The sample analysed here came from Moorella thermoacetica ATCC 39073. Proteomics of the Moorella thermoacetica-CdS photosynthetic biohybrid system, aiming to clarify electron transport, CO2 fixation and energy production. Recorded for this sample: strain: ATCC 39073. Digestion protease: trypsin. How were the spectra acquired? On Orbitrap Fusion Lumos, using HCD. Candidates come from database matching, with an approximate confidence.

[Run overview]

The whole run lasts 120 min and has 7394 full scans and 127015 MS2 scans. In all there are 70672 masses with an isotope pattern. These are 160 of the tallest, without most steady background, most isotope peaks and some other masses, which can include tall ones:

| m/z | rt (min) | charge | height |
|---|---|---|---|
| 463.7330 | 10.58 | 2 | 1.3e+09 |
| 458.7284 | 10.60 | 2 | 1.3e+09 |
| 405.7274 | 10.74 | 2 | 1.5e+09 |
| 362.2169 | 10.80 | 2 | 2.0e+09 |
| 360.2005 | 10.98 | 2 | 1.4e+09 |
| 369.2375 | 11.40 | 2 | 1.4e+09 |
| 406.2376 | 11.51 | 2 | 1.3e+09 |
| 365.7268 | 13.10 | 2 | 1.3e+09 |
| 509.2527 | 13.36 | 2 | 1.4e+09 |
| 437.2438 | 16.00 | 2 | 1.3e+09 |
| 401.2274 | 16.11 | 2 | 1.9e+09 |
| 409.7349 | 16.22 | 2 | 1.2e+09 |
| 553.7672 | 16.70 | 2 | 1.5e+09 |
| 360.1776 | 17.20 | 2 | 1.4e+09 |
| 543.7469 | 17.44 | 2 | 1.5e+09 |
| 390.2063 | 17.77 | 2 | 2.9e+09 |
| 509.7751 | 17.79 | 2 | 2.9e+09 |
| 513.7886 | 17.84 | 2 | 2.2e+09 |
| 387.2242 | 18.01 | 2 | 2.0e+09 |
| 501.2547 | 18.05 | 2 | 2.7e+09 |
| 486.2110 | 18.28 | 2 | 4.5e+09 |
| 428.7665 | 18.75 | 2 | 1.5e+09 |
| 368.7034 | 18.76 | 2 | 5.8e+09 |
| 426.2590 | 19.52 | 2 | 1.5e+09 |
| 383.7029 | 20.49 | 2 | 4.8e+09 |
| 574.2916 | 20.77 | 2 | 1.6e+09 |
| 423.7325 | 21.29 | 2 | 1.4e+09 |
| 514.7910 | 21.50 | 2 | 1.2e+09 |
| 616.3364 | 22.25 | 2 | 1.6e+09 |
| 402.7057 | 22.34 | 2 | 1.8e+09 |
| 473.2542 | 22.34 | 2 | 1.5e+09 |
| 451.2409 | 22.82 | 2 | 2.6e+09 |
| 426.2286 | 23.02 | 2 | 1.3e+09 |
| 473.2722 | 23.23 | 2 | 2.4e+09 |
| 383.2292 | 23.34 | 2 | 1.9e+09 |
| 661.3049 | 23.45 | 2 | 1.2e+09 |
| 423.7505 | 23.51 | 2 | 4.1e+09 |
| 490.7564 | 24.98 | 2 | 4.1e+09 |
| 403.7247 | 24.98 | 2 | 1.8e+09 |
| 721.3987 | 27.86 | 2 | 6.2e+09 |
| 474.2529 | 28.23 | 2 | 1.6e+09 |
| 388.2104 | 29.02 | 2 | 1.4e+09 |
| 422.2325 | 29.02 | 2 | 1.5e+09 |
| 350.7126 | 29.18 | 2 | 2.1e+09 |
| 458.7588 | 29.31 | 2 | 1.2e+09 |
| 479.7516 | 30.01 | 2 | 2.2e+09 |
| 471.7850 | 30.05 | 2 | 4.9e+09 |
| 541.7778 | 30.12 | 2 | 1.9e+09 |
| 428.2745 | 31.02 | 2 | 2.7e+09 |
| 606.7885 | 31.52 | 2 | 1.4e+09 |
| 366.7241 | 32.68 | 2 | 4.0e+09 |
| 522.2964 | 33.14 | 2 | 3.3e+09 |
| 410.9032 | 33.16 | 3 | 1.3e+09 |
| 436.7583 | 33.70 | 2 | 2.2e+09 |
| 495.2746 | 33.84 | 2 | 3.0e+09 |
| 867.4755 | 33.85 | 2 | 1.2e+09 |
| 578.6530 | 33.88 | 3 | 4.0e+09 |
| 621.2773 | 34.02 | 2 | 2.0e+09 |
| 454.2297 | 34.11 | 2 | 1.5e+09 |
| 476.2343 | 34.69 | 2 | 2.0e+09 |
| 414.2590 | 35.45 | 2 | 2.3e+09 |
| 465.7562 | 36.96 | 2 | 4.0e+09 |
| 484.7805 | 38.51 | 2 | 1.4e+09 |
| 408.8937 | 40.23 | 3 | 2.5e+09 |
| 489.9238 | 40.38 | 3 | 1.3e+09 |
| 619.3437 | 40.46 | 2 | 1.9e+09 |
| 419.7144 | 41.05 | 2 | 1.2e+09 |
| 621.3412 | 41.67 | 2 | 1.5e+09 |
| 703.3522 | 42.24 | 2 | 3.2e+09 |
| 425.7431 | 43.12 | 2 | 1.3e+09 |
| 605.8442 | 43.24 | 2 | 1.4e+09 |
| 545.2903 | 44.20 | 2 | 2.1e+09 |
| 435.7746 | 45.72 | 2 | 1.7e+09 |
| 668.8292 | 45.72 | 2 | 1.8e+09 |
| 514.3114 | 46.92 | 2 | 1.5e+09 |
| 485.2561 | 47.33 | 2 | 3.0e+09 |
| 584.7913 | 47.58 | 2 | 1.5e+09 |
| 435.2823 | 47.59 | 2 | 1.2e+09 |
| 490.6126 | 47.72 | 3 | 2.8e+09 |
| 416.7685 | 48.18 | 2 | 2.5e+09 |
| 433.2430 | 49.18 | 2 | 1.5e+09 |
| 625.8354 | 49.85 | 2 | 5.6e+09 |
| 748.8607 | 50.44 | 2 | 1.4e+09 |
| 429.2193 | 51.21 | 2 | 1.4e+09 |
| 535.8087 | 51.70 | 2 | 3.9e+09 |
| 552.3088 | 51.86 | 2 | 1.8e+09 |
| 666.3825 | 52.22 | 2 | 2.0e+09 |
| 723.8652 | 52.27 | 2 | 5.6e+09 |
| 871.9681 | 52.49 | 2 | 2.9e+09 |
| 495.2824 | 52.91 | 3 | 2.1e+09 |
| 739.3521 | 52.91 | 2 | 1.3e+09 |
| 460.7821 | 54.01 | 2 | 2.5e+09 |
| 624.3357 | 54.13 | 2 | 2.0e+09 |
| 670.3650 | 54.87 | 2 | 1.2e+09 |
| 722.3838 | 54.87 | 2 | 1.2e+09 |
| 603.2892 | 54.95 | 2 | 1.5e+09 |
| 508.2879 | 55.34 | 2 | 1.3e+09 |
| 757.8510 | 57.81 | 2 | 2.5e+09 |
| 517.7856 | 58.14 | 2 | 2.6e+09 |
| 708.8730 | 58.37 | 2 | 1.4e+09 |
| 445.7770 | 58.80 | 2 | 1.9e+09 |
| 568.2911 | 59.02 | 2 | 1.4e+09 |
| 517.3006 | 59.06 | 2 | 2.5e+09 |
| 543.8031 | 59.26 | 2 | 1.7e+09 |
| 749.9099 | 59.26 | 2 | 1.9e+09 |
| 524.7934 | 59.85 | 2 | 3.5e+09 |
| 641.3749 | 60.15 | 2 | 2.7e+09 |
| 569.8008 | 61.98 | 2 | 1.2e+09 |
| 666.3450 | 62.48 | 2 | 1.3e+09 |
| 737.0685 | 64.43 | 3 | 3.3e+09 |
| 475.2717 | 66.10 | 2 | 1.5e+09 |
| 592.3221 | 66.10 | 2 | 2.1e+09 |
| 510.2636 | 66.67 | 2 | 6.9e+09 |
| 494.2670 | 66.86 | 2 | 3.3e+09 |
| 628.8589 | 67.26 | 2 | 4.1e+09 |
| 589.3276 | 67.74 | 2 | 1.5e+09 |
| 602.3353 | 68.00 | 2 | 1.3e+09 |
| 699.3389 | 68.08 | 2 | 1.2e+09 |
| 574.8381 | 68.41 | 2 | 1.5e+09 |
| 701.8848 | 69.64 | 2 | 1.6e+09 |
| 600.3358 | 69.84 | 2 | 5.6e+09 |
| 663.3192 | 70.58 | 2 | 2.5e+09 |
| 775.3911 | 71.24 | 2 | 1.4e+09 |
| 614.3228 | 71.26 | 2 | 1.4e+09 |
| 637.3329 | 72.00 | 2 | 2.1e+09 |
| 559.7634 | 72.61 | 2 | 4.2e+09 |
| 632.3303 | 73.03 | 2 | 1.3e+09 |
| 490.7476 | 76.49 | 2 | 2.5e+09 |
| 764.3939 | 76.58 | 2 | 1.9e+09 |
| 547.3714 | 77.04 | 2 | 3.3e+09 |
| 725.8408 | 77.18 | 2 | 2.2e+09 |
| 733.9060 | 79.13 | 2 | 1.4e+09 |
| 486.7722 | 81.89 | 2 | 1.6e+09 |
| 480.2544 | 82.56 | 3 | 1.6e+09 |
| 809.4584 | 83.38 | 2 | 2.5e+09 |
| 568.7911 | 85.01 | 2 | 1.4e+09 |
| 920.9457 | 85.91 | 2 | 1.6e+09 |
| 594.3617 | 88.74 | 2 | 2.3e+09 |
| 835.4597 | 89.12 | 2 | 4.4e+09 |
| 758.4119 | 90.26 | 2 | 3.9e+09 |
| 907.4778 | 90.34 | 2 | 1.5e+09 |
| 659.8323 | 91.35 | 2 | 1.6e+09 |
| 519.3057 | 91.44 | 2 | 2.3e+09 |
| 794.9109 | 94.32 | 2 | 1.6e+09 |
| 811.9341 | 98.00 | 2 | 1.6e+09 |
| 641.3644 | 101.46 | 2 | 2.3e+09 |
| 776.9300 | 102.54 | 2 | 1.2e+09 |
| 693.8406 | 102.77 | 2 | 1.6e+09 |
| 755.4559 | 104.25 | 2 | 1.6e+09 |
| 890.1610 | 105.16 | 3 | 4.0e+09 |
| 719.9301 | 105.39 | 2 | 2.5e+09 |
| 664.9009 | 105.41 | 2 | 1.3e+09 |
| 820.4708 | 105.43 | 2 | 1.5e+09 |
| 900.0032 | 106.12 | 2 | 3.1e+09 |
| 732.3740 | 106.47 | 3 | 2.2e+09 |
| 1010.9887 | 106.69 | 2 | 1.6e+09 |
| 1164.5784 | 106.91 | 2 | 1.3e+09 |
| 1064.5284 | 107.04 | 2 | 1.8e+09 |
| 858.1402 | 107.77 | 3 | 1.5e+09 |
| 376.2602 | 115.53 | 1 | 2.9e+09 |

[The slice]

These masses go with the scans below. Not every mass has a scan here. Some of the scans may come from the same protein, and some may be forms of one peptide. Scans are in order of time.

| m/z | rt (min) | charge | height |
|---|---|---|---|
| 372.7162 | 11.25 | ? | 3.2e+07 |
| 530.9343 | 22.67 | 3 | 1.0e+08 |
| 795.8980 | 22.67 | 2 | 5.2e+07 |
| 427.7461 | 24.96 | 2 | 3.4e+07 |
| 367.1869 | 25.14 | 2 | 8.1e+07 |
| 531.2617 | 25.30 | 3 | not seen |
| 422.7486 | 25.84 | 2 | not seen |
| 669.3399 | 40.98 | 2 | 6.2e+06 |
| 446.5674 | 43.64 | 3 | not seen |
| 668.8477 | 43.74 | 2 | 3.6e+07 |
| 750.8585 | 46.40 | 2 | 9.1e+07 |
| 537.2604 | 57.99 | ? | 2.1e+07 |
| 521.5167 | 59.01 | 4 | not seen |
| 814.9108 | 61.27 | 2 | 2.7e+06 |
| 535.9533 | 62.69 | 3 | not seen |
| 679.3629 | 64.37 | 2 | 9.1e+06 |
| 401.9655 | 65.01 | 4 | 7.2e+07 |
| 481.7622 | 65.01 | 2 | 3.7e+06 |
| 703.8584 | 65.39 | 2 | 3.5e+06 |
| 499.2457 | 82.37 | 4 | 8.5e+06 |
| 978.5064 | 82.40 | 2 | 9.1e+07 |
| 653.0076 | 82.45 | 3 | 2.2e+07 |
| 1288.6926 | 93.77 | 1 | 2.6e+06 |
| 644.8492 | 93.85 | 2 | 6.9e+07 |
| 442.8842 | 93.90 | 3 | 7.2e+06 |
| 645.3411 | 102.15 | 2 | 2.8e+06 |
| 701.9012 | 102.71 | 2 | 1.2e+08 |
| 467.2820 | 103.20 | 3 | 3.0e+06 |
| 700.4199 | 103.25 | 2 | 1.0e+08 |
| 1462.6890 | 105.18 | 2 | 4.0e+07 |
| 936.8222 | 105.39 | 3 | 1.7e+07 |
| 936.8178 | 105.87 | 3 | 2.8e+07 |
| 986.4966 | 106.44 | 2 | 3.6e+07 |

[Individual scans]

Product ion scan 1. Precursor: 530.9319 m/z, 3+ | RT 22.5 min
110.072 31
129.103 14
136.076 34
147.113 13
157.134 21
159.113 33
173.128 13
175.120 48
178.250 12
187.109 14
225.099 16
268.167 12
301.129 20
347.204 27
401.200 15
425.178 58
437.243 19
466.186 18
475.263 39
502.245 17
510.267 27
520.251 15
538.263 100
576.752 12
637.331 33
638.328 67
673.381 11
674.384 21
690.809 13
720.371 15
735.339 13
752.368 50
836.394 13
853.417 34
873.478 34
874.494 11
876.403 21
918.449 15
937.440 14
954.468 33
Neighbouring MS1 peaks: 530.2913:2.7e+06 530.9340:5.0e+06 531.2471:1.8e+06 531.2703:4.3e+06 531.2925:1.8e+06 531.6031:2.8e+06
Suggested sequence: HSEAIVTTNYQTAR - secure
Identified fragments:
m/z 110.072: H immonium
m/z 136.076: Y immonium
m/z 175.120: y1
m/z 225.099: b2
m/z 347.204: y3
m/z 425.178: b4
m/z 475.263: y4
m/z 510.267: a5
m/z 520.251: b5-H2O
m/z 538.263: b5
m/z 637.331: b6
m/z 638.328: y5
m/z 720.371: b7-H2O
m/z 735.339: y6-NH3
m/z 752.368: y6
m/z 836.394: y7-NH3
m/z 853.417: y7
m/z 937.440: y8-NH3
m/z 954.468: y8

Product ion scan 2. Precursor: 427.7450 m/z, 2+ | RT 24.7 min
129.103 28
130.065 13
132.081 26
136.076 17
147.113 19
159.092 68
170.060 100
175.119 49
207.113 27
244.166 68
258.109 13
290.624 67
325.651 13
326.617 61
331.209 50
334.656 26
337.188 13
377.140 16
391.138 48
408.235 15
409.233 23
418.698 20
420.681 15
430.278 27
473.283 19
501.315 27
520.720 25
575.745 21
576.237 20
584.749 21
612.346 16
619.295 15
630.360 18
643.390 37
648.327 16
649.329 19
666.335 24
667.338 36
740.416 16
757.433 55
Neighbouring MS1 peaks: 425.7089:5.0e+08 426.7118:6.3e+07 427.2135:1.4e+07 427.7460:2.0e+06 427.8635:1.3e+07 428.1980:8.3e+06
Suggested sequence: PNGLQIGR - favoured
Identified fragments:
m/z 175.119: y1
m/z 473.283: y4
m/z 643.390: y6
m/z 740.416: y7-NH3
m/z 757.433: y7

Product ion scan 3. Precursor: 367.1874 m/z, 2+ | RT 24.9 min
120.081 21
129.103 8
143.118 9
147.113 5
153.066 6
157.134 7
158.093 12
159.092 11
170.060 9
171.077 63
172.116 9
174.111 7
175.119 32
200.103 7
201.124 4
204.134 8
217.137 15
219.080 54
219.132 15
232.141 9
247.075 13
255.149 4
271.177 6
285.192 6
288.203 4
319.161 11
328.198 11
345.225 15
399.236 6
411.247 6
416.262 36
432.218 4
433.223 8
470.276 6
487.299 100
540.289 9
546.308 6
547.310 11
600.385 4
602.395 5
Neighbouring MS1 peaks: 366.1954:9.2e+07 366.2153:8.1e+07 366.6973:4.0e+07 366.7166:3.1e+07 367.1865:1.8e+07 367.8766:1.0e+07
Suggested sequence: DMAAGLR - secure
Identified fragments:
m/z 158.093: y1-NH3
m/z 175.119: y1
m/z 200.103: AAG internal
m/z 219.080: a2
m/z 247.075: b2
m/z 271.177: y2-NH3
m/z 288.203: y2
m/z 328.198: y3-NH3
m/z 345.225: y3
m/z 399.236: y4-NH3
m/z 416.262: y4
m/z 470.276: y5-NH3
m/z 487.299: y5

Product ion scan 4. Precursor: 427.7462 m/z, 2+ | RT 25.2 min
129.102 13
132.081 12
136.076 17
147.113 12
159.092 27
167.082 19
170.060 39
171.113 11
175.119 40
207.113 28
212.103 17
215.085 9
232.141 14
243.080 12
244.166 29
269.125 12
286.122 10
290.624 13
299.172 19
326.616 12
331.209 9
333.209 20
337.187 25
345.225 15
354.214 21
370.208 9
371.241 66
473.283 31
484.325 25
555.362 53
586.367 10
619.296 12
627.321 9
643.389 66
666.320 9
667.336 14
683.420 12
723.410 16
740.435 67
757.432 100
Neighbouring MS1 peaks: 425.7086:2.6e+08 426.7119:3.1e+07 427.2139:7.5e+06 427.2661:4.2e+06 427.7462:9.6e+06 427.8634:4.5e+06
Suggested sequence: PNGLQIGR - secure
Identified fragments:
m/z 175.119: y1
m/z 212.103: b2
m/z 232.141: y2
m/z 269.125: b3
m/z 299.172: GLQ internal
m/z 345.225: y3
m/z 473.283: y4
m/z 586.367: y5
m/z 643.389: y6
m/z 757.432: y7

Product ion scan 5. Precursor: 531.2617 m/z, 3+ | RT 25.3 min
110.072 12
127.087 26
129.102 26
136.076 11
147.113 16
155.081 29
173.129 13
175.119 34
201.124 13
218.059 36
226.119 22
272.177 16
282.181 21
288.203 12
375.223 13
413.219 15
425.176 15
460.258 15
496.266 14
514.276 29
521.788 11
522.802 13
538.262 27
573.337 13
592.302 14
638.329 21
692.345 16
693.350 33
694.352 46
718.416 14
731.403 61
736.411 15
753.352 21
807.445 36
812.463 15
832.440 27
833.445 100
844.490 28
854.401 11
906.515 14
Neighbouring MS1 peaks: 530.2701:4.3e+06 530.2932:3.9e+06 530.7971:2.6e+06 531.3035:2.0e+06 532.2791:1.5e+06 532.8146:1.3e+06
Relative to scan 1, this peptide measures about 0.99 Da heavier. Shared peaks include scan 1's b4, b5, y1 and y5. Moved by the same mass: scan 1's y6 to 753.352, y7 to 854.401.
Suggested sequence: HSEAIVTTN[Deamidated]YQTAR - probable
Identified fragments:
m/z 110.072: H immonium
m/z 136.076: Y immonium
m/z 175.119: y1
m/z 425.176: b4
m/z 538.262: b5
m/z 638.329: y5
m/z 753.352: y6
m/z 854.401: y7

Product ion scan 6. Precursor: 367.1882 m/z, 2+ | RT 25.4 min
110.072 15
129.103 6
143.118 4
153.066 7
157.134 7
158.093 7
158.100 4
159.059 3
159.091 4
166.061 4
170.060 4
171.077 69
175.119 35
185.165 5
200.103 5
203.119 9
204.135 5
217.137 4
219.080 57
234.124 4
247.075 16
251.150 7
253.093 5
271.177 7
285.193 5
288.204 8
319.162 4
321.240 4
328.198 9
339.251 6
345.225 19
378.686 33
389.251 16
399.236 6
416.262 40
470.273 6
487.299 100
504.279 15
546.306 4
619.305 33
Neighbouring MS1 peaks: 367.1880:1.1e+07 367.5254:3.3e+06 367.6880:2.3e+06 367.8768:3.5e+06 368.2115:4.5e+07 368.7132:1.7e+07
Same precursor as scan 3. Recurring here: scan 3's b2, y1, y2, y3, y4 and y5.
Suggested sequence: DMAAGLR - secure
Identified fragments:
m/z 158.093: y1-NH3
m/z 175.119: y1
m/z 200.103: AAG internal
m/z 219.080: a2
m/z 247.075: b2
m/z 271.177: y2-NH3
m/z 288.204: y2
m/z 328.198: y3-NH3
m/z 345.225: y3
m/z 399.236: y4-NH3
m/z 416.262: y4
m/z 470.273: y5-NH3
m/z 487.299: y5

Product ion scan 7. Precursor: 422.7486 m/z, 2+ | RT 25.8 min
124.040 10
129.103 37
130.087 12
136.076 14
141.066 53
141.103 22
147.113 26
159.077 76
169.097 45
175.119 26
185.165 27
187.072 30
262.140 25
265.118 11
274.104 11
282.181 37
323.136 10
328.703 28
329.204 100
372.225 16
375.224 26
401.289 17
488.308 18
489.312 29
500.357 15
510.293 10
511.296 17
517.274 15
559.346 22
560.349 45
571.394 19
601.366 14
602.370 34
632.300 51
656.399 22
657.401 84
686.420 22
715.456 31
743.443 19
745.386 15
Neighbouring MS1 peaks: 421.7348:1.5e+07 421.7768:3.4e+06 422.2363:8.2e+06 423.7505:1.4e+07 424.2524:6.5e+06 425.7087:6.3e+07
Suggested sequence: TGN[Deamidated]AVILR - secure
Identified fragments:
m/z 141.066: b2-H2O
m/z 159.077: b2
m/z 175.119: y1
m/z 274.104: b3
m/z 372.225: y7^2+
m/z 401.289: y3
m/z 500.357: y4
m/z 571.394: y5
m/z 686.420: y6
m/z 743.443: y7

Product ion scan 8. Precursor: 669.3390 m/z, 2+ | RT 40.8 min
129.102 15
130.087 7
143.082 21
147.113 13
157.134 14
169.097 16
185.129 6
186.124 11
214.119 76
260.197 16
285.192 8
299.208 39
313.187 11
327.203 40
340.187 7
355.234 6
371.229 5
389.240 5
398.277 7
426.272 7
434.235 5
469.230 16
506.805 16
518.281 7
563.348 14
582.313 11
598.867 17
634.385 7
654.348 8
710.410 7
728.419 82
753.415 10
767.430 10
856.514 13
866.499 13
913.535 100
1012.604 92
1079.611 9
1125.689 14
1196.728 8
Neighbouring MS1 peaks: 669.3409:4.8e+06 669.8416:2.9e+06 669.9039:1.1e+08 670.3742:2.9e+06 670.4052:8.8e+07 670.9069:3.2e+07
Suggested sequence: VDAAAVYVN[Deamidated]ASTR - uncertain
Identified fragments:
m/z 434.235: y4

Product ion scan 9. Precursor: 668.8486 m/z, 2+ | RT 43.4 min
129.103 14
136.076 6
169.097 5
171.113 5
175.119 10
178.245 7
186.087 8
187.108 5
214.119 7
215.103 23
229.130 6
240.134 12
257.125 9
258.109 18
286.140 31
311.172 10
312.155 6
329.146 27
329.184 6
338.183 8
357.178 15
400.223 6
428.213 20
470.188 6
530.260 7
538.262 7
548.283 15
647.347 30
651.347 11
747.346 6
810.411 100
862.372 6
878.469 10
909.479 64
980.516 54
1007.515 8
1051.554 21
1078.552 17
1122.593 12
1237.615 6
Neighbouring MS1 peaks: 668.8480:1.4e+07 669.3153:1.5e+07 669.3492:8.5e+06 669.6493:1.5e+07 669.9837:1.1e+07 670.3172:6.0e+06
Suggested sequence: VDAAAVYVNASTR - secure
Identified fragments:
m/z 136.076: Y immonium
m/z 171.113: AV internal
m/z 175.119: y1
m/z 186.087: NA internal
m/z 187.108: a2
m/z 214.119: VN internal
m/z 215.103: b2
m/z 258.109: DAA internal
m/z 286.140: b3
m/z 329.146: DAAA internal
m/z 357.178: b4
m/z 400.223: a5
m/z 428.213: b5
m/z 548.283: y5
m/z 647.347: y6
m/z 810.411: y7
m/z 909.479: y8
m/z 980.516: y9
m/z 1051.554: y10
m/z 1122.593: y11
m/z 1237.615: y12
Probable second peptide in the scan: EKAENILAEYR, charge 2, m/z 668.35; its peaks: b3 329.184, y2 338.183, y4 538.262, y5 651.347, y7 878.469, y8 1007.515, y9 1078.552

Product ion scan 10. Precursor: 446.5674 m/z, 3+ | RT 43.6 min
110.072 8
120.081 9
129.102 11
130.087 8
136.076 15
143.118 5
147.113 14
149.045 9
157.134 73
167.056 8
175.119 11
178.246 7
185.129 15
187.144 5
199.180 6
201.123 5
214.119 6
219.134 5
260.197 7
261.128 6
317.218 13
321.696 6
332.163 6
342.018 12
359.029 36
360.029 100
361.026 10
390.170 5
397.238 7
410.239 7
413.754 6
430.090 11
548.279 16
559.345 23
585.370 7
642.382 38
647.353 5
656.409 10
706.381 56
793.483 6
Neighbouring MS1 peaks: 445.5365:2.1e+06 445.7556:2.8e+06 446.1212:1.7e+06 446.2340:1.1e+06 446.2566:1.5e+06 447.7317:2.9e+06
Suggested sequence: VDAAAVYVNASTR isolated at M+1 - uncertain
Identified fragments:
m/z 136.076: Y immonium
m/z 175.119: y1
m/z 548.279: y5
m/z 647.353: y6

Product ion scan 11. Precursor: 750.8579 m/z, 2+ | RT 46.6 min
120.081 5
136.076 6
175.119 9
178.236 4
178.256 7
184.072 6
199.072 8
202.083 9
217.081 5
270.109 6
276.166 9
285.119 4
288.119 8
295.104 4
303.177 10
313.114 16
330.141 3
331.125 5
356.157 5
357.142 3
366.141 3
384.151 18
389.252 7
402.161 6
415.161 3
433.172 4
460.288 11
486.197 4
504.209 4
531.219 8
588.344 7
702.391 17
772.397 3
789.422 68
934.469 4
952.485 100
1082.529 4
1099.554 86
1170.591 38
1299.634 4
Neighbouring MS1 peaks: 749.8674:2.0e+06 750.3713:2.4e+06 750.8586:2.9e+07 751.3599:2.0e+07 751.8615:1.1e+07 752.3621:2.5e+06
Suggested sequence: GGSEAFYSNQALTR - secure
Identified fragments:
m/z 120.081: F immonium
m/z 136.076: Y immonium
m/z 175.119: y1
m/z 184.072: b3-H2O
m/z 199.072: SE-H2O internal
m/z 202.083: b3
m/z 217.081: SE internal
m/z 270.109: SEA-H2O internal
m/z 276.166: y2
m/z 288.119: SEA internal
m/z 313.114: b4-H2O
m/z 330.141: SNQ internal
m/z 331.125: b4
m/z 384.151: b5-H2O
m/z 389.252: y3
m/z 402.161: b5
m/z 460.288: y4
m/z 531.219: b6-H2O
m/z 588.344: y5
m/z 702.391: y6
m/z 772.397: y7-NH3
m/z 789.422: y7
m/z 934.469: y8-H2O
m/z 952.485: y8
m/z 1082.529: y9-NH3
m/z 1099.554: y9
m/z 1170.591: y10
m/z 1299.634: y11

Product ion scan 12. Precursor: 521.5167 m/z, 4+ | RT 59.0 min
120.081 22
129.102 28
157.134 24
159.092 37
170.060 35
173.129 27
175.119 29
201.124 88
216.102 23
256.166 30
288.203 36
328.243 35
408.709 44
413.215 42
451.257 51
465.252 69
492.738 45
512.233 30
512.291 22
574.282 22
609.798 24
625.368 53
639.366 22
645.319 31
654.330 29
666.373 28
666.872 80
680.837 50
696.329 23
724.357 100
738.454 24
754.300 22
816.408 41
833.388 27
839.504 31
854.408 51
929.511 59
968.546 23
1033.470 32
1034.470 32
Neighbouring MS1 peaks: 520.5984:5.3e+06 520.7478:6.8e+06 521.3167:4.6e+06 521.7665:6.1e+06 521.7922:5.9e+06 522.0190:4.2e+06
Suggested sequence: TQRPGVC[Carbamidomethyl]NAMETLLVHEK - probable
Identified fragments:
m/z 129.102: y1-H2O
m/z 413.215: y3
m/z 465.252: b4-H2O
m/z 492.738: b9^2+
m/z 512.291: y4
m/z 625.368: y5
m/z 639.366: b6
m/z 738.454: y6
m/z 839.504: y7
m/z 968.546: y8

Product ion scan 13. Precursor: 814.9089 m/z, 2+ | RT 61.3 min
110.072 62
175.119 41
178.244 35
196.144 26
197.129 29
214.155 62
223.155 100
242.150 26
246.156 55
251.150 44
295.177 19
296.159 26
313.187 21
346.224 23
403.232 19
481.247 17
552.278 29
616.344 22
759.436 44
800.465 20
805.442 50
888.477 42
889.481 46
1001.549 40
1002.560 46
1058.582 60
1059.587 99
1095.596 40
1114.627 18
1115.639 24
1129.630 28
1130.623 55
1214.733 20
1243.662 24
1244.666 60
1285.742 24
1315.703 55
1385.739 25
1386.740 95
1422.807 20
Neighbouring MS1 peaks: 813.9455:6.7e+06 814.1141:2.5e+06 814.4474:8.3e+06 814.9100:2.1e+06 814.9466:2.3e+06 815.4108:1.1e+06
Suggested sequence: ALEEEQEAILAAN[Deamidated]AR - uncertain
Identified fragments:
m/z 175.119: y1
m/z 246.156: y2
m/z 296.159: b3-H2O
m/z 616.344: y6
m/z 800.465: y8

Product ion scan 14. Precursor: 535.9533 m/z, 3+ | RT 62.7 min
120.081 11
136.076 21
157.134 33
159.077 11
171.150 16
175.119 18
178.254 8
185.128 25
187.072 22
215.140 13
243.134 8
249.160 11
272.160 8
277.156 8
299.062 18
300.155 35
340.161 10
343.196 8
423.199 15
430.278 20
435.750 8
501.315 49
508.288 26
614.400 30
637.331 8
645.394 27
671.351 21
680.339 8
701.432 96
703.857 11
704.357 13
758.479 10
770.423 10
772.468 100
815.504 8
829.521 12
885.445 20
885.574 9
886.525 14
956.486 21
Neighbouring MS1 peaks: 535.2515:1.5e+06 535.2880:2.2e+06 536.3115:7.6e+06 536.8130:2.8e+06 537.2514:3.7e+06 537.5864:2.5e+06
Suggested sequence: VVDSLESALEHIHR isolated at M+1 - uncertain
Identified fragments:
m/z 171.150: a2
m/z 175.119: y1
m/z 637.331: y11-H2O^2+
m/z 703.857: y12^2+
m/z 704.357: y12^2+ isotope

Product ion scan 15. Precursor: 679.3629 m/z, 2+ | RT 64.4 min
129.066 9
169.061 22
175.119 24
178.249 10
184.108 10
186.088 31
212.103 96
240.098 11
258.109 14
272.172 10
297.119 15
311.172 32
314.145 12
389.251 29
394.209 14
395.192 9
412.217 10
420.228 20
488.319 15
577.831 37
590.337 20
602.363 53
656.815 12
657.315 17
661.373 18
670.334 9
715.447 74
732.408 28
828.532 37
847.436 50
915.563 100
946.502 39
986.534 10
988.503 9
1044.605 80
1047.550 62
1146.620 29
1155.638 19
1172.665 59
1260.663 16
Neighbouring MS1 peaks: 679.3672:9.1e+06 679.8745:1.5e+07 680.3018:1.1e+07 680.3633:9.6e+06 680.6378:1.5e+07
Suggested sequence: PNVTVDAAGLC[Carbamidomethyl]LK - secure
Identified fragments:
m/z 184.108: a2
m/z 212.103: b2
m/z 258.109: DAA internal
m/z 311.172: b3
m/z 394.209: b4-H2O
m/z 395.192: b4-NH3
m/z 412.217: b4
m/z 420.228: y3
m/z 590.337: y5
m/z 661.373: y6
m/z 732.408: y7
m/z 847.436: y8
m/z 946.502: y9
m/z 1047.550: y10
m/z 1146.620: y11
m/z 1260.663: y12

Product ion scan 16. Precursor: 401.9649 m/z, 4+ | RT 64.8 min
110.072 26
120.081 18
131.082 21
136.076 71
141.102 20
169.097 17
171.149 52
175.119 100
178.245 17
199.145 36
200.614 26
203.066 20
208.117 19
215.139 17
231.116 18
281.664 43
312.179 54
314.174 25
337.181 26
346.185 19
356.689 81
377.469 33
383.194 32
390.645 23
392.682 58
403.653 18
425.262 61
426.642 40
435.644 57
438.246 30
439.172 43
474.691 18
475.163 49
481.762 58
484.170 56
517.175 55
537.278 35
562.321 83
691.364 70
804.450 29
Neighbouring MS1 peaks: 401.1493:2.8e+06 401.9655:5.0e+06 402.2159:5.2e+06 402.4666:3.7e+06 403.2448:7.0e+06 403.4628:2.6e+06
Suggested sequence: VVDSLESALEHIHR - secure
Identified fragments:
m/z 110.072: H immonium
m/z 171.149: a2
m/z 175.119: y1
m/z 199.145: b2
m/z 203.066: DS internal
m/z 281.664: y4^2+
m/z 312.179: y2
m/z 314.174: b3
m/z 337.181: y5-H2O^2+
m/z 346.185: y5^2+
m/z 383.194: b4-H2O
m/z 425.262: y3
m/z 438.246: y7^2+
m/z 481.762: y8^2+
m/z 537.278: y9-H2O^2+
m/z 562.321: y4
m/z 691.364: y5
m/z 804.450: y6

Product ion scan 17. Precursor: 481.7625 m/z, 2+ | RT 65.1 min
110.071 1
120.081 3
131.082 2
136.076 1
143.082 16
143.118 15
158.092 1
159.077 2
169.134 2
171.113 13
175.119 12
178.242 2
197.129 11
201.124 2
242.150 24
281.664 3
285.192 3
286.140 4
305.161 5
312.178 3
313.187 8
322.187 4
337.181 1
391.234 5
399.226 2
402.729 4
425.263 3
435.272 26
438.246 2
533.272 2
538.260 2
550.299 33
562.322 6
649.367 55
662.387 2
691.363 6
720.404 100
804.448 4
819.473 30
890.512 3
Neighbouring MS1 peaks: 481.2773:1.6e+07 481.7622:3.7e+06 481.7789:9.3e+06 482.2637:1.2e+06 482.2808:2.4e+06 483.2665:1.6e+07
Against scan 16, this peptide measures about 642.32 Da lighter. The two peak together, so the shorter may have broken off the longer in the ion source. Recurring here: scan 16's y1, y2, y3, y4, y4^2+, y5, y6 and y7^2+.
Suggested sequence: SALEHIHR - probable
Identified fragments:
m/z 110.071: H immonium
m/z 131.082: a2
m/z 158.092: y1-NH3
m/z 159.077: b2
m/z 175.119: y1
m/z 281.664: y4^2+
m/z 312.178: y2
m/z 337.181: y5-H2O^2+
m/z 402.729: y6^2+
m/z 425.263: y3
m/z 438.246: y7^2+
m/z 538.260: b5
m/z 562.322: y4
m/z 691.363: y5
m/z 804.448: y6

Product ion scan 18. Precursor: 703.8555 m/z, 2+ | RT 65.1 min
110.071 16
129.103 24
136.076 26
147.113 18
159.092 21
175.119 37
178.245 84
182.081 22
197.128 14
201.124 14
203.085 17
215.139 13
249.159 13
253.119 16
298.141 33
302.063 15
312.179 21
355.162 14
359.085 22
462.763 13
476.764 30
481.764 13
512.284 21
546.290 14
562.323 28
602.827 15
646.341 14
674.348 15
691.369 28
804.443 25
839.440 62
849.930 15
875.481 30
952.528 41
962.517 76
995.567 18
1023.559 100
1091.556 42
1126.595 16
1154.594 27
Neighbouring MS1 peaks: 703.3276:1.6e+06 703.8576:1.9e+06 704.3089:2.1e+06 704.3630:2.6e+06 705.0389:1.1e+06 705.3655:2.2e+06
Relative to scan 16, the neutral mass is about 198.13 Da lighter. Shared peaks include that scan's y1, y2, y4, y5, y6 and y8^2+.
Suggested sequence: DSLESALEHIHR - secure
Identified fragments:
m/z 110.071: H immonium
m/z 175.119: y1
m/z 298.141: b3-H2O
m/z 312.179: y2
m/z 481.764: y8^2+
m/z 546.290: y9^2+
m/z 562.323: y4
m/z 602.827: y10^2+
m/z 646.341: y11^2+
m/z 674.348: y5-NH3
m/z 691.369: y5
m/z 804.443: y6
m/z 875.481: y7
m/z 962.517: y8
m/z 1091.556: y9

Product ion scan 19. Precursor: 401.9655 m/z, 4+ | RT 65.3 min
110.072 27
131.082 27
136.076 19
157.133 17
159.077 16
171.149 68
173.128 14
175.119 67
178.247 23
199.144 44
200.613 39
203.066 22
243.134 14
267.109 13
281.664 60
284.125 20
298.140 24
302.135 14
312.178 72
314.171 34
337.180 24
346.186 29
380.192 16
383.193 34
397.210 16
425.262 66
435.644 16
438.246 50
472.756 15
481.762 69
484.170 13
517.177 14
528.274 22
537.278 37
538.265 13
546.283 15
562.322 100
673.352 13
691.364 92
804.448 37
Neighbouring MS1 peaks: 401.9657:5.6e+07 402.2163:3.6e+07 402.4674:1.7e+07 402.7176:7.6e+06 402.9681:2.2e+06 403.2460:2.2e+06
The same precursor as scan 16 and at about the same time. Recurring here: that scan's y3, y4, y4^2+, y5, y5^2+, y6, y7^2+ and y8^2+.
Suggested sequence: VVDSLESALEHIHR - secure
Identified fragments:
m/z 110.072: H immonium
m/z 131.082: SA-CO internal
m/z 159.077: SA internal
m/z 171.149: a2
m/z 175.119: y1
m/z 199.144: b2
m/z 203.066: DS internal
m/z 243.134: LE internal
m/z 267.109: EH internal
m/z 281.664: y4^2+
m/z 284.125: VDS-H2O internal
m/z 302.135: VDS internal
m/z 312.178: y2
m/z 314.171: b3
m/z 337.180: y5-H2O^2+
m/z 346.186: y5^2+
m/z 380.192: LEH internal
m/z 383.193: b4-H2O
m/z 425.262: y3
m/z 438.246: y7^2+
m/z 472.756: y8-H2O^2+
m/z 481.762: y8^2+
m/z 537.278: y9-H2O^2+
m/z 546.283: y9^2+
m/z 562.322: y4
m/z 673.352: y5-H2O
m/z 691.364: y5
m/z 804.448: y6

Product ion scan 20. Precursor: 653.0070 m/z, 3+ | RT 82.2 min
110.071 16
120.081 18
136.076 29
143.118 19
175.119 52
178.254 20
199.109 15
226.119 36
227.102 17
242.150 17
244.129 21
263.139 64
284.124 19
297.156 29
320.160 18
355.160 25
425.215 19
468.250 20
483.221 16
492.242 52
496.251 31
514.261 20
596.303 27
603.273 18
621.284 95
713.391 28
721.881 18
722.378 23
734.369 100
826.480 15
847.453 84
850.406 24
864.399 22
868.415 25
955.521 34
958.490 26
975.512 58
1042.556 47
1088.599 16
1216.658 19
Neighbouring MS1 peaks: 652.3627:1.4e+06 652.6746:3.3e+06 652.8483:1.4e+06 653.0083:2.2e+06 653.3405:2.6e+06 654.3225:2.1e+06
Suggested sequence: AATAAGAPEGAIQLIETTDR isolated at M+1 - secure
Identified fragments:
m/z 175.119: y1
m/z 199.109: PE-CO internal
m/z 226.119: b3-H2O
m/z 227.102: PE internal
m/z 242.150: IQ internal
m/z 244.129: b3
m/z 284.124: PEG internal
m/z 297.156: b4-H2O
m/z 355.160: GAPE internal
m/z 425.215: b6-H2O
m/z 492.242: y4
m/z 496.251: b7-H2O
m/z 514.261: b7
m/z 596.303: PEGAIQ internal
m/z 603.273: y5-H2O
m/z 621.284: y5
m/z 721.881: y13^2+
m/z 722.378: y13^2+ isotope
m/z 734.369: y6
m/z 847.453: y7
m/z 850.406: b11-H2O
m/z 868.415: b11
m/z 958.490: y8-NH3
m/z 975.512: y8
m/z 1088.599: y9
m/z 1216.658: y11

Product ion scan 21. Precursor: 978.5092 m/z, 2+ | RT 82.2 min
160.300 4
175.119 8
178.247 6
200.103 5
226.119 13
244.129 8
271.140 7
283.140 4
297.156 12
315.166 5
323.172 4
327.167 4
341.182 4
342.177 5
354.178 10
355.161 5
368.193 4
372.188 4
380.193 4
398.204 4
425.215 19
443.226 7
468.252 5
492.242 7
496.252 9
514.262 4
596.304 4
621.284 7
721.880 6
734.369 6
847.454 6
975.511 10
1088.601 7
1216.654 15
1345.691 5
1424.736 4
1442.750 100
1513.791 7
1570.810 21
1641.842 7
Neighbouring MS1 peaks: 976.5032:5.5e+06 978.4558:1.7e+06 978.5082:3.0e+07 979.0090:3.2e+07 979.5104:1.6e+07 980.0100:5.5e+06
Suggested sequence: AATAAGAPEGAIQLIETTDR - secure
Identified fragments:
m/z 175.119: y1
m/z 200.103: AAG internal
m/z 226.119: b3-H2O
m/z 244.129: b3
m/z 271.140: AAGA internal
m/z 297.156: b4-H2O
m/z 315.166: b4
m/z 355.161: GAPE internal
m/z 368.193: b5-H2O
m/z 425.215: b6-H2O
m/z 443.226: b6
m/z 492.242: y4
m/z 496.252: b7-H2O
m/z 514.262: b7
m/z 596.304: PEGAIQ internal
m/z 621.284: y5
m/z 721.880: y13^2+
m/z 734.369: y6
m/z 847.454: y7
m/z 975.511: y8
m/z 1088.601: y9
m/z 1216.654: y11
m/z 1345.691: y12
m/z 1424.736: y13-H2O
m/z 1442.750: y13
m/z 1513.791: y14
m/z 1570.810: y15
m/z 1641.842: y16

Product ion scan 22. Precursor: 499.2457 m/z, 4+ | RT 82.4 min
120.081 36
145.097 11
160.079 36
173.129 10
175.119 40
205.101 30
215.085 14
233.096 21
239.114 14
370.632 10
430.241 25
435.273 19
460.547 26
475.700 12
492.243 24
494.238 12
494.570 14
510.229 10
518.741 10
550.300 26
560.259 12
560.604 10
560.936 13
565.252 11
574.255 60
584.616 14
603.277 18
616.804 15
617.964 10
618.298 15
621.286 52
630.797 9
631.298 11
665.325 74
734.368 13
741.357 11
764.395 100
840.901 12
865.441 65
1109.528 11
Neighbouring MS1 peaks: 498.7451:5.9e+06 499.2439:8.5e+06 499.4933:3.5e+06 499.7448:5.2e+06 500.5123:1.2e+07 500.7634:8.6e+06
Suggested sequence: AATAAGAPEGAIQLIETTDR with a potassium ion in place of a proton (+37.956 Da) (unlocalised) - uncertain
Identified fragments:
m/z 175.119: y1
m/z 492.243: y4
m/z 603.277: y5-H2O
m/z 621.286: y5
m/z 665.325: parent^3+
m/z 734.368: y6

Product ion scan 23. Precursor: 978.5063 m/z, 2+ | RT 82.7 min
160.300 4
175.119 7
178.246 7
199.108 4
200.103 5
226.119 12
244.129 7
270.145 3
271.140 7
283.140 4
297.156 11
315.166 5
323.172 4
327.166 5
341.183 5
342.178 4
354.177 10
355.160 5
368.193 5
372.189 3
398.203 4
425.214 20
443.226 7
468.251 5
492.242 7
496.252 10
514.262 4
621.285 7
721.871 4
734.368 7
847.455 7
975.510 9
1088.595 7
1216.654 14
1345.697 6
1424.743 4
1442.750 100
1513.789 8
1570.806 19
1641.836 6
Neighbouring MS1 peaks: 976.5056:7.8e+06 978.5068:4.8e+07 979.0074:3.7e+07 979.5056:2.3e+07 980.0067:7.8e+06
Same precursor as scan 21 and at about the same time. The peaks in common include scan 21's y9, y11, y12, y13, y13^2+, y14, y15 and y16.
Suggested sequence: AATAAGAPEGAIQLIETTDR - secure
Identified fragments:
m/z 175.119: y1
m/z 200.103: AAG internal
m/z 226.119: b3-H2O
m/z 244.129: b3
m/z 271.140: AAGA internal
m/z 297.156: b4-H2O
m/z 315.166: b4
m/z 355.160: GAPE internal
m/z 368.193: b5-H2O
m/z 425.214: b6-H2O
m/z 443.226: b6
m/z 492.242: y4
m/z 496.252: b7-H2O
m/z 514.262: b7
m/z 621.285: y5
m/z 721.871: y13^2+
m/z 734.368: y6
m/z 847.455: y7
m/z 975.510: y8
m/z 1088.595: y9
m/z 1216.654: y11
m/z 1345.697: y12
m/z 1424.743: y13-H2O
m/z 1442.750: y13
m/z 1513.789: y14
m/z 1570.806: y15
m/z 1641.836: y16

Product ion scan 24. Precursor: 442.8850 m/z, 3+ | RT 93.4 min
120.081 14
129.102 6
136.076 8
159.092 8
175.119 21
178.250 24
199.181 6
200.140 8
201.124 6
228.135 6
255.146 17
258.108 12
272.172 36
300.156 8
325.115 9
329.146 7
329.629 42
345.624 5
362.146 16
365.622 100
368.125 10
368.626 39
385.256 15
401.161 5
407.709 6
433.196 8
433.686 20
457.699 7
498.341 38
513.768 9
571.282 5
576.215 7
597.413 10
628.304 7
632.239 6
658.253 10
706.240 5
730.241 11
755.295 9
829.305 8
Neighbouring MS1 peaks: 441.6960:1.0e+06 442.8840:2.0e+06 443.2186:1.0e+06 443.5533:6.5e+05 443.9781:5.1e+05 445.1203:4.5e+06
Suggested sequence: ANDYLDVLIPR with a calcium ion in place of two protons (+37.947 Da) (unlocalised) - probable
Identified fragments:
m/z 136.076: Y immonium
m/z 175.119: y1
m/z 255.146: y2-NH3
m/z 272.172: y2
m/z 385.256: y3
m/z 498.341: y4
m/z 513.768: y8^2+
m/z 571.282: y9^2+
m/z 597.413: y5
m/z 628.304: y10^2+
m/z 730.241: b6
m/z 829.305: b7

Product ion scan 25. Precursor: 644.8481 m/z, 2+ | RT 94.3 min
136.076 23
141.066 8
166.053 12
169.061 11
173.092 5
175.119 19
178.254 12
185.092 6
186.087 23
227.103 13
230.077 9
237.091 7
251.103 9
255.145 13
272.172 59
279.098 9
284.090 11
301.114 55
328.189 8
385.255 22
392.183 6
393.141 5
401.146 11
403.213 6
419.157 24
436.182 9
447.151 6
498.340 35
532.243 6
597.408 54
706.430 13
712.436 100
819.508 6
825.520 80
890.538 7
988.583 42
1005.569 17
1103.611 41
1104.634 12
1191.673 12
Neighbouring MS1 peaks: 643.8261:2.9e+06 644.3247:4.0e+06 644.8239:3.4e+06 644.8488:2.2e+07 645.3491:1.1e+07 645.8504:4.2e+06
Against scan 24, this peptide measures about 37.95 Da lighter. Recurring here: that scan's y1, y2, y3, y4 and y5.
Suggested sequence: ANDYLDVLIPR - secure
Identified fragments:
m/z 136.076: Y immonium
m/z 169.061: b2-NH3
m/z 175.119: y1
m/z 186.087: b2
m/z 230.077: ND internal
m/z 251.103: DY-CO internal
m/z 255.145: y2-NH3
m/z 272.172: y2
m/z 279.098: DY internal
m/z 284.090: b3-NH3
m/z 301.114: b3
m/z 328.189: LDV internal
m/z 385.255: y3
m/z 392.183: DYL internal
m/z 393.141: NDY internal
m/z 447.151: b4-NH3
m/z 498.340: y4
m/z 597.408: y5
m/z 712.436: y6
m/z 825.520: y7
m/z 988.583: y8
m/z 1103.611: y9

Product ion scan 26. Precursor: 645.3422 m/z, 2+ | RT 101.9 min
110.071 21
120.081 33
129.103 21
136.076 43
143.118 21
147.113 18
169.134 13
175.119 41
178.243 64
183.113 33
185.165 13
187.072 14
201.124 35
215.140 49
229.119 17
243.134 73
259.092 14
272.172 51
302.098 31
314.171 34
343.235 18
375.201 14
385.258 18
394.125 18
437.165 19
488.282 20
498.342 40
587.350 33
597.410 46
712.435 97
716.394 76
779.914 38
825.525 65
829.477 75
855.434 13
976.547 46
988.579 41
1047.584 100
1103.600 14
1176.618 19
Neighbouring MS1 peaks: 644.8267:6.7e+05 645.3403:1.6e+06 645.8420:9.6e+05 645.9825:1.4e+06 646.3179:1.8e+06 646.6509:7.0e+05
Compared with scan 25, this peptide measures about 0.99 Da heavier. Shared peaks include that scan's y2, y3, y4, y5, y6, y7, y8 and y9. Shifted by that mass: scan 25's b2 to 187.072, b3 to 302.098.
Suggested sequence: AN[Deamidated]DYLDVLIPR - secure
Identified fragments:
m/z 136.076: Y immonium
m/z 175.119: y1
m/z 187.072: b2
m/z 272.172: y2
m/z 302.098: b3
m/z 385.258: y3
m/z 394.125: N[Deamidated]DY internal
m/z 498.342: y4
m/z 597.410: y5
m/z 712.435: y6
m/z 825.525: y7
m/z 988.579: y8
m/z 1103.600: y9

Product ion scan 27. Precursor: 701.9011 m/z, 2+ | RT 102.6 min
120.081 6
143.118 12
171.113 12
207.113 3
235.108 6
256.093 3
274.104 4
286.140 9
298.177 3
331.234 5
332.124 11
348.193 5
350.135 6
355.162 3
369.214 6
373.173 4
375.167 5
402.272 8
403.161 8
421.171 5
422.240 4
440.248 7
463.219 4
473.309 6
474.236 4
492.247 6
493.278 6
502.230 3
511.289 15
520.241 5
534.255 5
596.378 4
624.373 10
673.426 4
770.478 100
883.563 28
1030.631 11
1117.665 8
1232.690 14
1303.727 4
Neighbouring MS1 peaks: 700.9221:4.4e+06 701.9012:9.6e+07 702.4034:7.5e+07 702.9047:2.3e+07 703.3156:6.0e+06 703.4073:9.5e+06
Suggested sequence: VADSFLPSLAAALK - secure
Identified fragments:
m/z 120.081: F immonium
m/z 143.118: a2
m/z 171.113: b2
m/z 207.113: SF-CO internal
m/z 235.108: SF internal
m/z 256.093: ADS-H2O internal
m/z 274.104: ADS internal
m/z 286.140: b3
m/z 298.177: LPS internal
m/z 331.234: y3
m/z 332.124: DSF-H2O internal
m/z 348.193: SFL internal
m/z 350.135: DSF internal
m/z 355.162: b4-H2O
m/z 369.214: PSLA internal
m/z 373.173: b4
m/z 402.272: y4
m/z 421.171: ADSF internal
m/z 440.248: PSLAA internal
m/z 463.219: DSFL internal
m/z 473.309: y5
m/z 492.247: a5
m/z 502.230: b5-H2O
m/z 511.289: PSLAAA internal
m/z 520.241: b5
m/z 673.426: y7
m/z 770.478: y8
m/z 883.563: y9
m/z 1030.631: y10
m/z 1117.665: y11
m/z 1232.690: y12
m/z 1303.727: y13

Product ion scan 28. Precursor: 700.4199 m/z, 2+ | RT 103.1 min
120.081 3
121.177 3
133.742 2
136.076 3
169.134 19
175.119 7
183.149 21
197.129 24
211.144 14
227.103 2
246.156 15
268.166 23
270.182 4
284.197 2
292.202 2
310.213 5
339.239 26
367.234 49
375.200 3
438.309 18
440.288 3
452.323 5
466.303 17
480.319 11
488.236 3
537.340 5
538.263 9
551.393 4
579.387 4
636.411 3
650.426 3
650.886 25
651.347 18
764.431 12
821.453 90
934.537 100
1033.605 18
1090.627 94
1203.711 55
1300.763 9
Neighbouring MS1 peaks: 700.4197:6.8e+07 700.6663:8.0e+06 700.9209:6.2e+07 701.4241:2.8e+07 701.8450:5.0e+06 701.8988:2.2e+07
Suggested sequence: VPLGVIGIIYEAR - secure
Identified fragments:
m/z 136.076: Y immonium
m/z 169.134: a2
m/z 175.119: y1
m/z 183.149: PL-CO internal
m/z 197.129: b2
m/z 211.144: PL internal
m/z 246.156: y2
m/z 268.166: PLG internal
m/z 270.182: LGV internal
m/z 284.197: IGI internal
m/z 292.202: b3-H2O
m/z 310.213: b3
m/z 339.239: a4
m/z 367.234: b4
m/z 375.200: y3
m/z 438.309: a5
m/z 466.303: b5
m/z 480.319: PLGVI internal
m/z 537.340: PLGVIG internal
m/z 538.263: y4
m/z 551.393: a6
m/z 579.387: b6
m/z 636.411: b7
m/z 650.886: y12^2+
m/z 651.347: y5
m/z 764.431: y6
m/z 821.453: y7
m/z 934.537: y8
m/z 1033.605: y9
m/z 1090.627: y10
m/z 1203.711: y11
m/z 1300.763: y12

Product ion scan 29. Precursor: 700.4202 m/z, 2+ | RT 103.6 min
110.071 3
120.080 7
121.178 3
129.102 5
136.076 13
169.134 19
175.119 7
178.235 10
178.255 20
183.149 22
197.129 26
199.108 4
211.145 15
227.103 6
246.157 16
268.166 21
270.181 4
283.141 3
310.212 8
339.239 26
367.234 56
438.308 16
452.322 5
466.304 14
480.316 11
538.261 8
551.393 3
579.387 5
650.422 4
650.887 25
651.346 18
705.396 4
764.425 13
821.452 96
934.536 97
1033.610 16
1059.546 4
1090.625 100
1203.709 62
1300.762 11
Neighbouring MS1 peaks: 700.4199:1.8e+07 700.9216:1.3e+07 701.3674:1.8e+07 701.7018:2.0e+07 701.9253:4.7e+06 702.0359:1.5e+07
The same precursor as scan 28 and at about the same time. Recurring here: that scan's y6, y7, y8, y9, y10, y11, y12 and y12^2+.
Suggested sequence: VPLGVIGIIYEAR - secure
Identified fragments:
m/z 136.076: Y immonium
m/z 169.134: a2
m/z 175.119: y1
m/z 183.149: PL-CO internal
m/z 197.129: b2
m/z 211.145: PL internal
m/z 246.157: y2
m/z 268.166: PLG internal
m/z 270.181: LGV internal
m/z 310.212: b3
m/z 339.239: a4
m/z 367.234: b4
m/z 438.308: a5
m/z 466.304: b5
m/z 480.316: PLGVI internal
m/z 538.261: y4
m/z 551.393: a6
m/z 579.387: b6
m/z 650.887: y12^2+
m/z 651.346: y5
m/z 764.425: y6
m/z 821.452: y7
m/z 934.536: y8
m/z 1033.610: y9
m/z 1090.625: y10
m/z 1203.709: y11
m/z 1300.762: y12

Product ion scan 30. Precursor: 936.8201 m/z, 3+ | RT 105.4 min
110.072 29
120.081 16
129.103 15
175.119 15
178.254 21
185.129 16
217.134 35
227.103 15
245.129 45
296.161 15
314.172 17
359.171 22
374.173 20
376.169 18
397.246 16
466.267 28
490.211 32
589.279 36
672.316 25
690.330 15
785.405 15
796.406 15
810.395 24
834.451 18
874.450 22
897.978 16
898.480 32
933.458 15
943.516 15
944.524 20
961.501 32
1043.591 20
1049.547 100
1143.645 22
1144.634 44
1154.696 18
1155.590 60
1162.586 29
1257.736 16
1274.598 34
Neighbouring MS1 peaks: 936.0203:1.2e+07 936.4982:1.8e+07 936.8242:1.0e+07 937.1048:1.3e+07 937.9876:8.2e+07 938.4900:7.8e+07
Suggested sequence: ELAALPDPVGEVTSMWTRPNGLQIGR isolated at M+1 - uncertain
Identified fragments:
m/z 175.119: y1
m/z 296.161: b3-H2O
m/z 314.172: b3
m/z 1049.547: y19^2+
m/z 1155.590: y21^2+

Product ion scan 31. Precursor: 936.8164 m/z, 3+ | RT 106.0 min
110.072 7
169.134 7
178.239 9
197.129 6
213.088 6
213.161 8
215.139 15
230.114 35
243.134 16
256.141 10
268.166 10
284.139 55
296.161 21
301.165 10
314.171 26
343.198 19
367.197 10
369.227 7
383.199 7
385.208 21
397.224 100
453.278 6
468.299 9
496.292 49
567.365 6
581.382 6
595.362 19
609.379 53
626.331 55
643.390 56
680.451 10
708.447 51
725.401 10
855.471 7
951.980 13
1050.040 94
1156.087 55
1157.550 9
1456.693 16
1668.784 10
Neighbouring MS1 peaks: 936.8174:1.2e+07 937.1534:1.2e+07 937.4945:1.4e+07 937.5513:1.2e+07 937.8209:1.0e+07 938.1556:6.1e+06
Suggested sequence: ELAALPDPVGEVTSMWTRPN[Deamidated]GLQIGR - probable
Identified fragments:
m/z 215.139: a2
m/z 243.134: b2
m/z 296.161: b3-H2O
m/z 314.171: b3
m/z 367.197: b4-H2O
m/z 385.208: b4
m/z 643.390: y6
m/z 855.471: y8
m/z 951.980: y17^2+
m/z 1050.040: y19^2+
m/z 1156.087: y21^2+

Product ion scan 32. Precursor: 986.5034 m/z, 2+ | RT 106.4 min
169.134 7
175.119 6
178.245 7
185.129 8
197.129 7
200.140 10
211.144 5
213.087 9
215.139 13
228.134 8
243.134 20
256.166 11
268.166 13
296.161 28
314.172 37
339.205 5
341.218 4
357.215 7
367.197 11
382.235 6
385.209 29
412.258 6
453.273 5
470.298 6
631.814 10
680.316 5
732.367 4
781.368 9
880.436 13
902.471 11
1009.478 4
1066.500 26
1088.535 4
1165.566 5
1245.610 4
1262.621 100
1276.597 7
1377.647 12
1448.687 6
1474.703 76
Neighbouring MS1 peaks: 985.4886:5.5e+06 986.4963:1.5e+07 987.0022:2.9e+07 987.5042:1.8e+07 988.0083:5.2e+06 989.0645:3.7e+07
Relative to scan 31, this peptide measures about 836.44 Da lighter. Recurring here: scan 31's b2, b3 and b4. Moved by the same mass, divided by the ion's charge: that scan's y19^2+ to 631.814 (y11^2+ here).
Suggested sequence: ELAALPDPVGEVTSMWTR - probable
Identified fragments:
m/z 169.134: PV-CO internal
m/z 175.119: y1
m/z 185.129: LA internal
m/z 197.129: PV internal
m/z 211.144: LP internal
m/z 213.087: PD internal
m/z 215.139: a2
m/z 243.134: b2
m/z 256.166: LAA internal
m/z 296.161: b3-H2O
m/z 314.172: b3
m/z 357.215: a4
m/z 367.197: b4-H2O
m/z 385.209: b4
m/z 631.814: y11^2+
m/z 680.316: y5
m/z 781.368: y6
m/z 880.436: y7
m/z 1009.478: y8
m/z 1066.500: y9
m/z 1165.566: y10
m/z 1262.621: y11
m/z 1377.647: y12
m/z 1474.703: y13

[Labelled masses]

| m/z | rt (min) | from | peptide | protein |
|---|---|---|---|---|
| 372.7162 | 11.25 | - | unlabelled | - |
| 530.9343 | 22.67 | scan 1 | HSEAIVTTNYQTAR | proA |
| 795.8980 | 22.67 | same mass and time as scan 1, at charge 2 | HSEAIVTTNYQTAR | proA |
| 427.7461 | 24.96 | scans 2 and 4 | PNGLQIGR | proA |
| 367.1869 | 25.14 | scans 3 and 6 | DMAAGLR | proA |
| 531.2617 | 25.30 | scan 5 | HSEAIVTTN[Deamidated]YQTAR | proA |
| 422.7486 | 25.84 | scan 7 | TGN[Deamidated]AVILR | proA |
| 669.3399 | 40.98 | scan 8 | VDAAAVYVN[Deamidated]ASTR (only a guess) | proA, if the peptide is right |
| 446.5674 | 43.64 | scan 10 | VDAAAVYVNASTR isolated at M+1 (uncertain) | proA, if the peptide is right |
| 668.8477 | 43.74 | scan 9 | VDAAAVYVNASTR | proA |
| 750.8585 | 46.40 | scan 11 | GGSEAFYSNQALTR | proA |
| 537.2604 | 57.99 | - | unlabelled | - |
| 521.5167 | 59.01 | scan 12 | TQRPGVC[Carbamidomethyl]NAMETLLVHEK | proA |
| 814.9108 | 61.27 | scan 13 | ALEEEQEAILAAN[Deamidated]AR (uncertain) | proA, if the peptide is right |
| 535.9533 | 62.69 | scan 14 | VVDSLESALEHIHR isolated at M+1 (only a guess) | proA, if the peptide is right |
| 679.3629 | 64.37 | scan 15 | PNVTVDAAGLC[Carbamidomethyl]LK | proA |
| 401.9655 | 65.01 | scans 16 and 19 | VVDSLESALEHIHR | proA |
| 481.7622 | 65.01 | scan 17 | SALEHIHR | proA |
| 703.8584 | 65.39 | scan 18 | DSLESALEHIHR | proA |
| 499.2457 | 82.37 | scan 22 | AATAAGAPEGAIQLIETTDR plus a potassium ion in place of a proton (+37.956 Da), site not determined (only a guess) | proA, if the peptide is right |
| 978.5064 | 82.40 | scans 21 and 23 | AATAAGAPEGAIQLIETTDR | proA |
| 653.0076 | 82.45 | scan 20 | AATAAGAPEGAIQLIETTDR isolated at M+1 | proA |
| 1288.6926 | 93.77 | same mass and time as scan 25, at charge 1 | ANDYLDVLIPR | proA |
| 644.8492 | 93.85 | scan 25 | ANDYLDVLIPR | proA |
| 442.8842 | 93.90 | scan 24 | ANDYLDVLIPR plus a calcium ion in place of two protons (+37.947 Da), site not determined | proA |
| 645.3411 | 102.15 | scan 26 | AN[Deamidated]DYLDVLIPR | proA |
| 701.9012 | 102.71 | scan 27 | VADSFLPSLAAALK | proA |
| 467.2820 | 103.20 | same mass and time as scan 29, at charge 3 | VPLGVIGIIYEAR | proA |
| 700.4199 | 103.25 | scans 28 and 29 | VPLGVIGIIYEAR | proA |
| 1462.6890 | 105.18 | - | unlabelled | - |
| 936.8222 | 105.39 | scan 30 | ELAALPDPVGEVTSMWTRPNGLQIGR isolated at M+1 (uncertain) | proA, if the peptide is right |
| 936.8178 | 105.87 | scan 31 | ELAALPDPVGEVTSMWTRPN[Deamidated]GLQIGR | proA |
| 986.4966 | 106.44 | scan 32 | ELAALPDPVGEVTSMWTR | proA |

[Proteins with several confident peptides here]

- Scans 1, 3, 4, 5, 6, 7, 9, 11, 12, 15, 16, 17, 18, 19, 20, 21, 23, 24, 25, 26, 27, 28, 29, 31 and 32: 17 peptides of Gamma-glutamyl phosphate reductase (proA, Q2RKZ6). These scans cover residues 80-112, 115-162, 167-186, 195-205, 252-283, 323-336, 341-354 and 360-372 of its 418 residues. Scans 2, 8, 10, 13, 14, 22 and 30 may belong here too.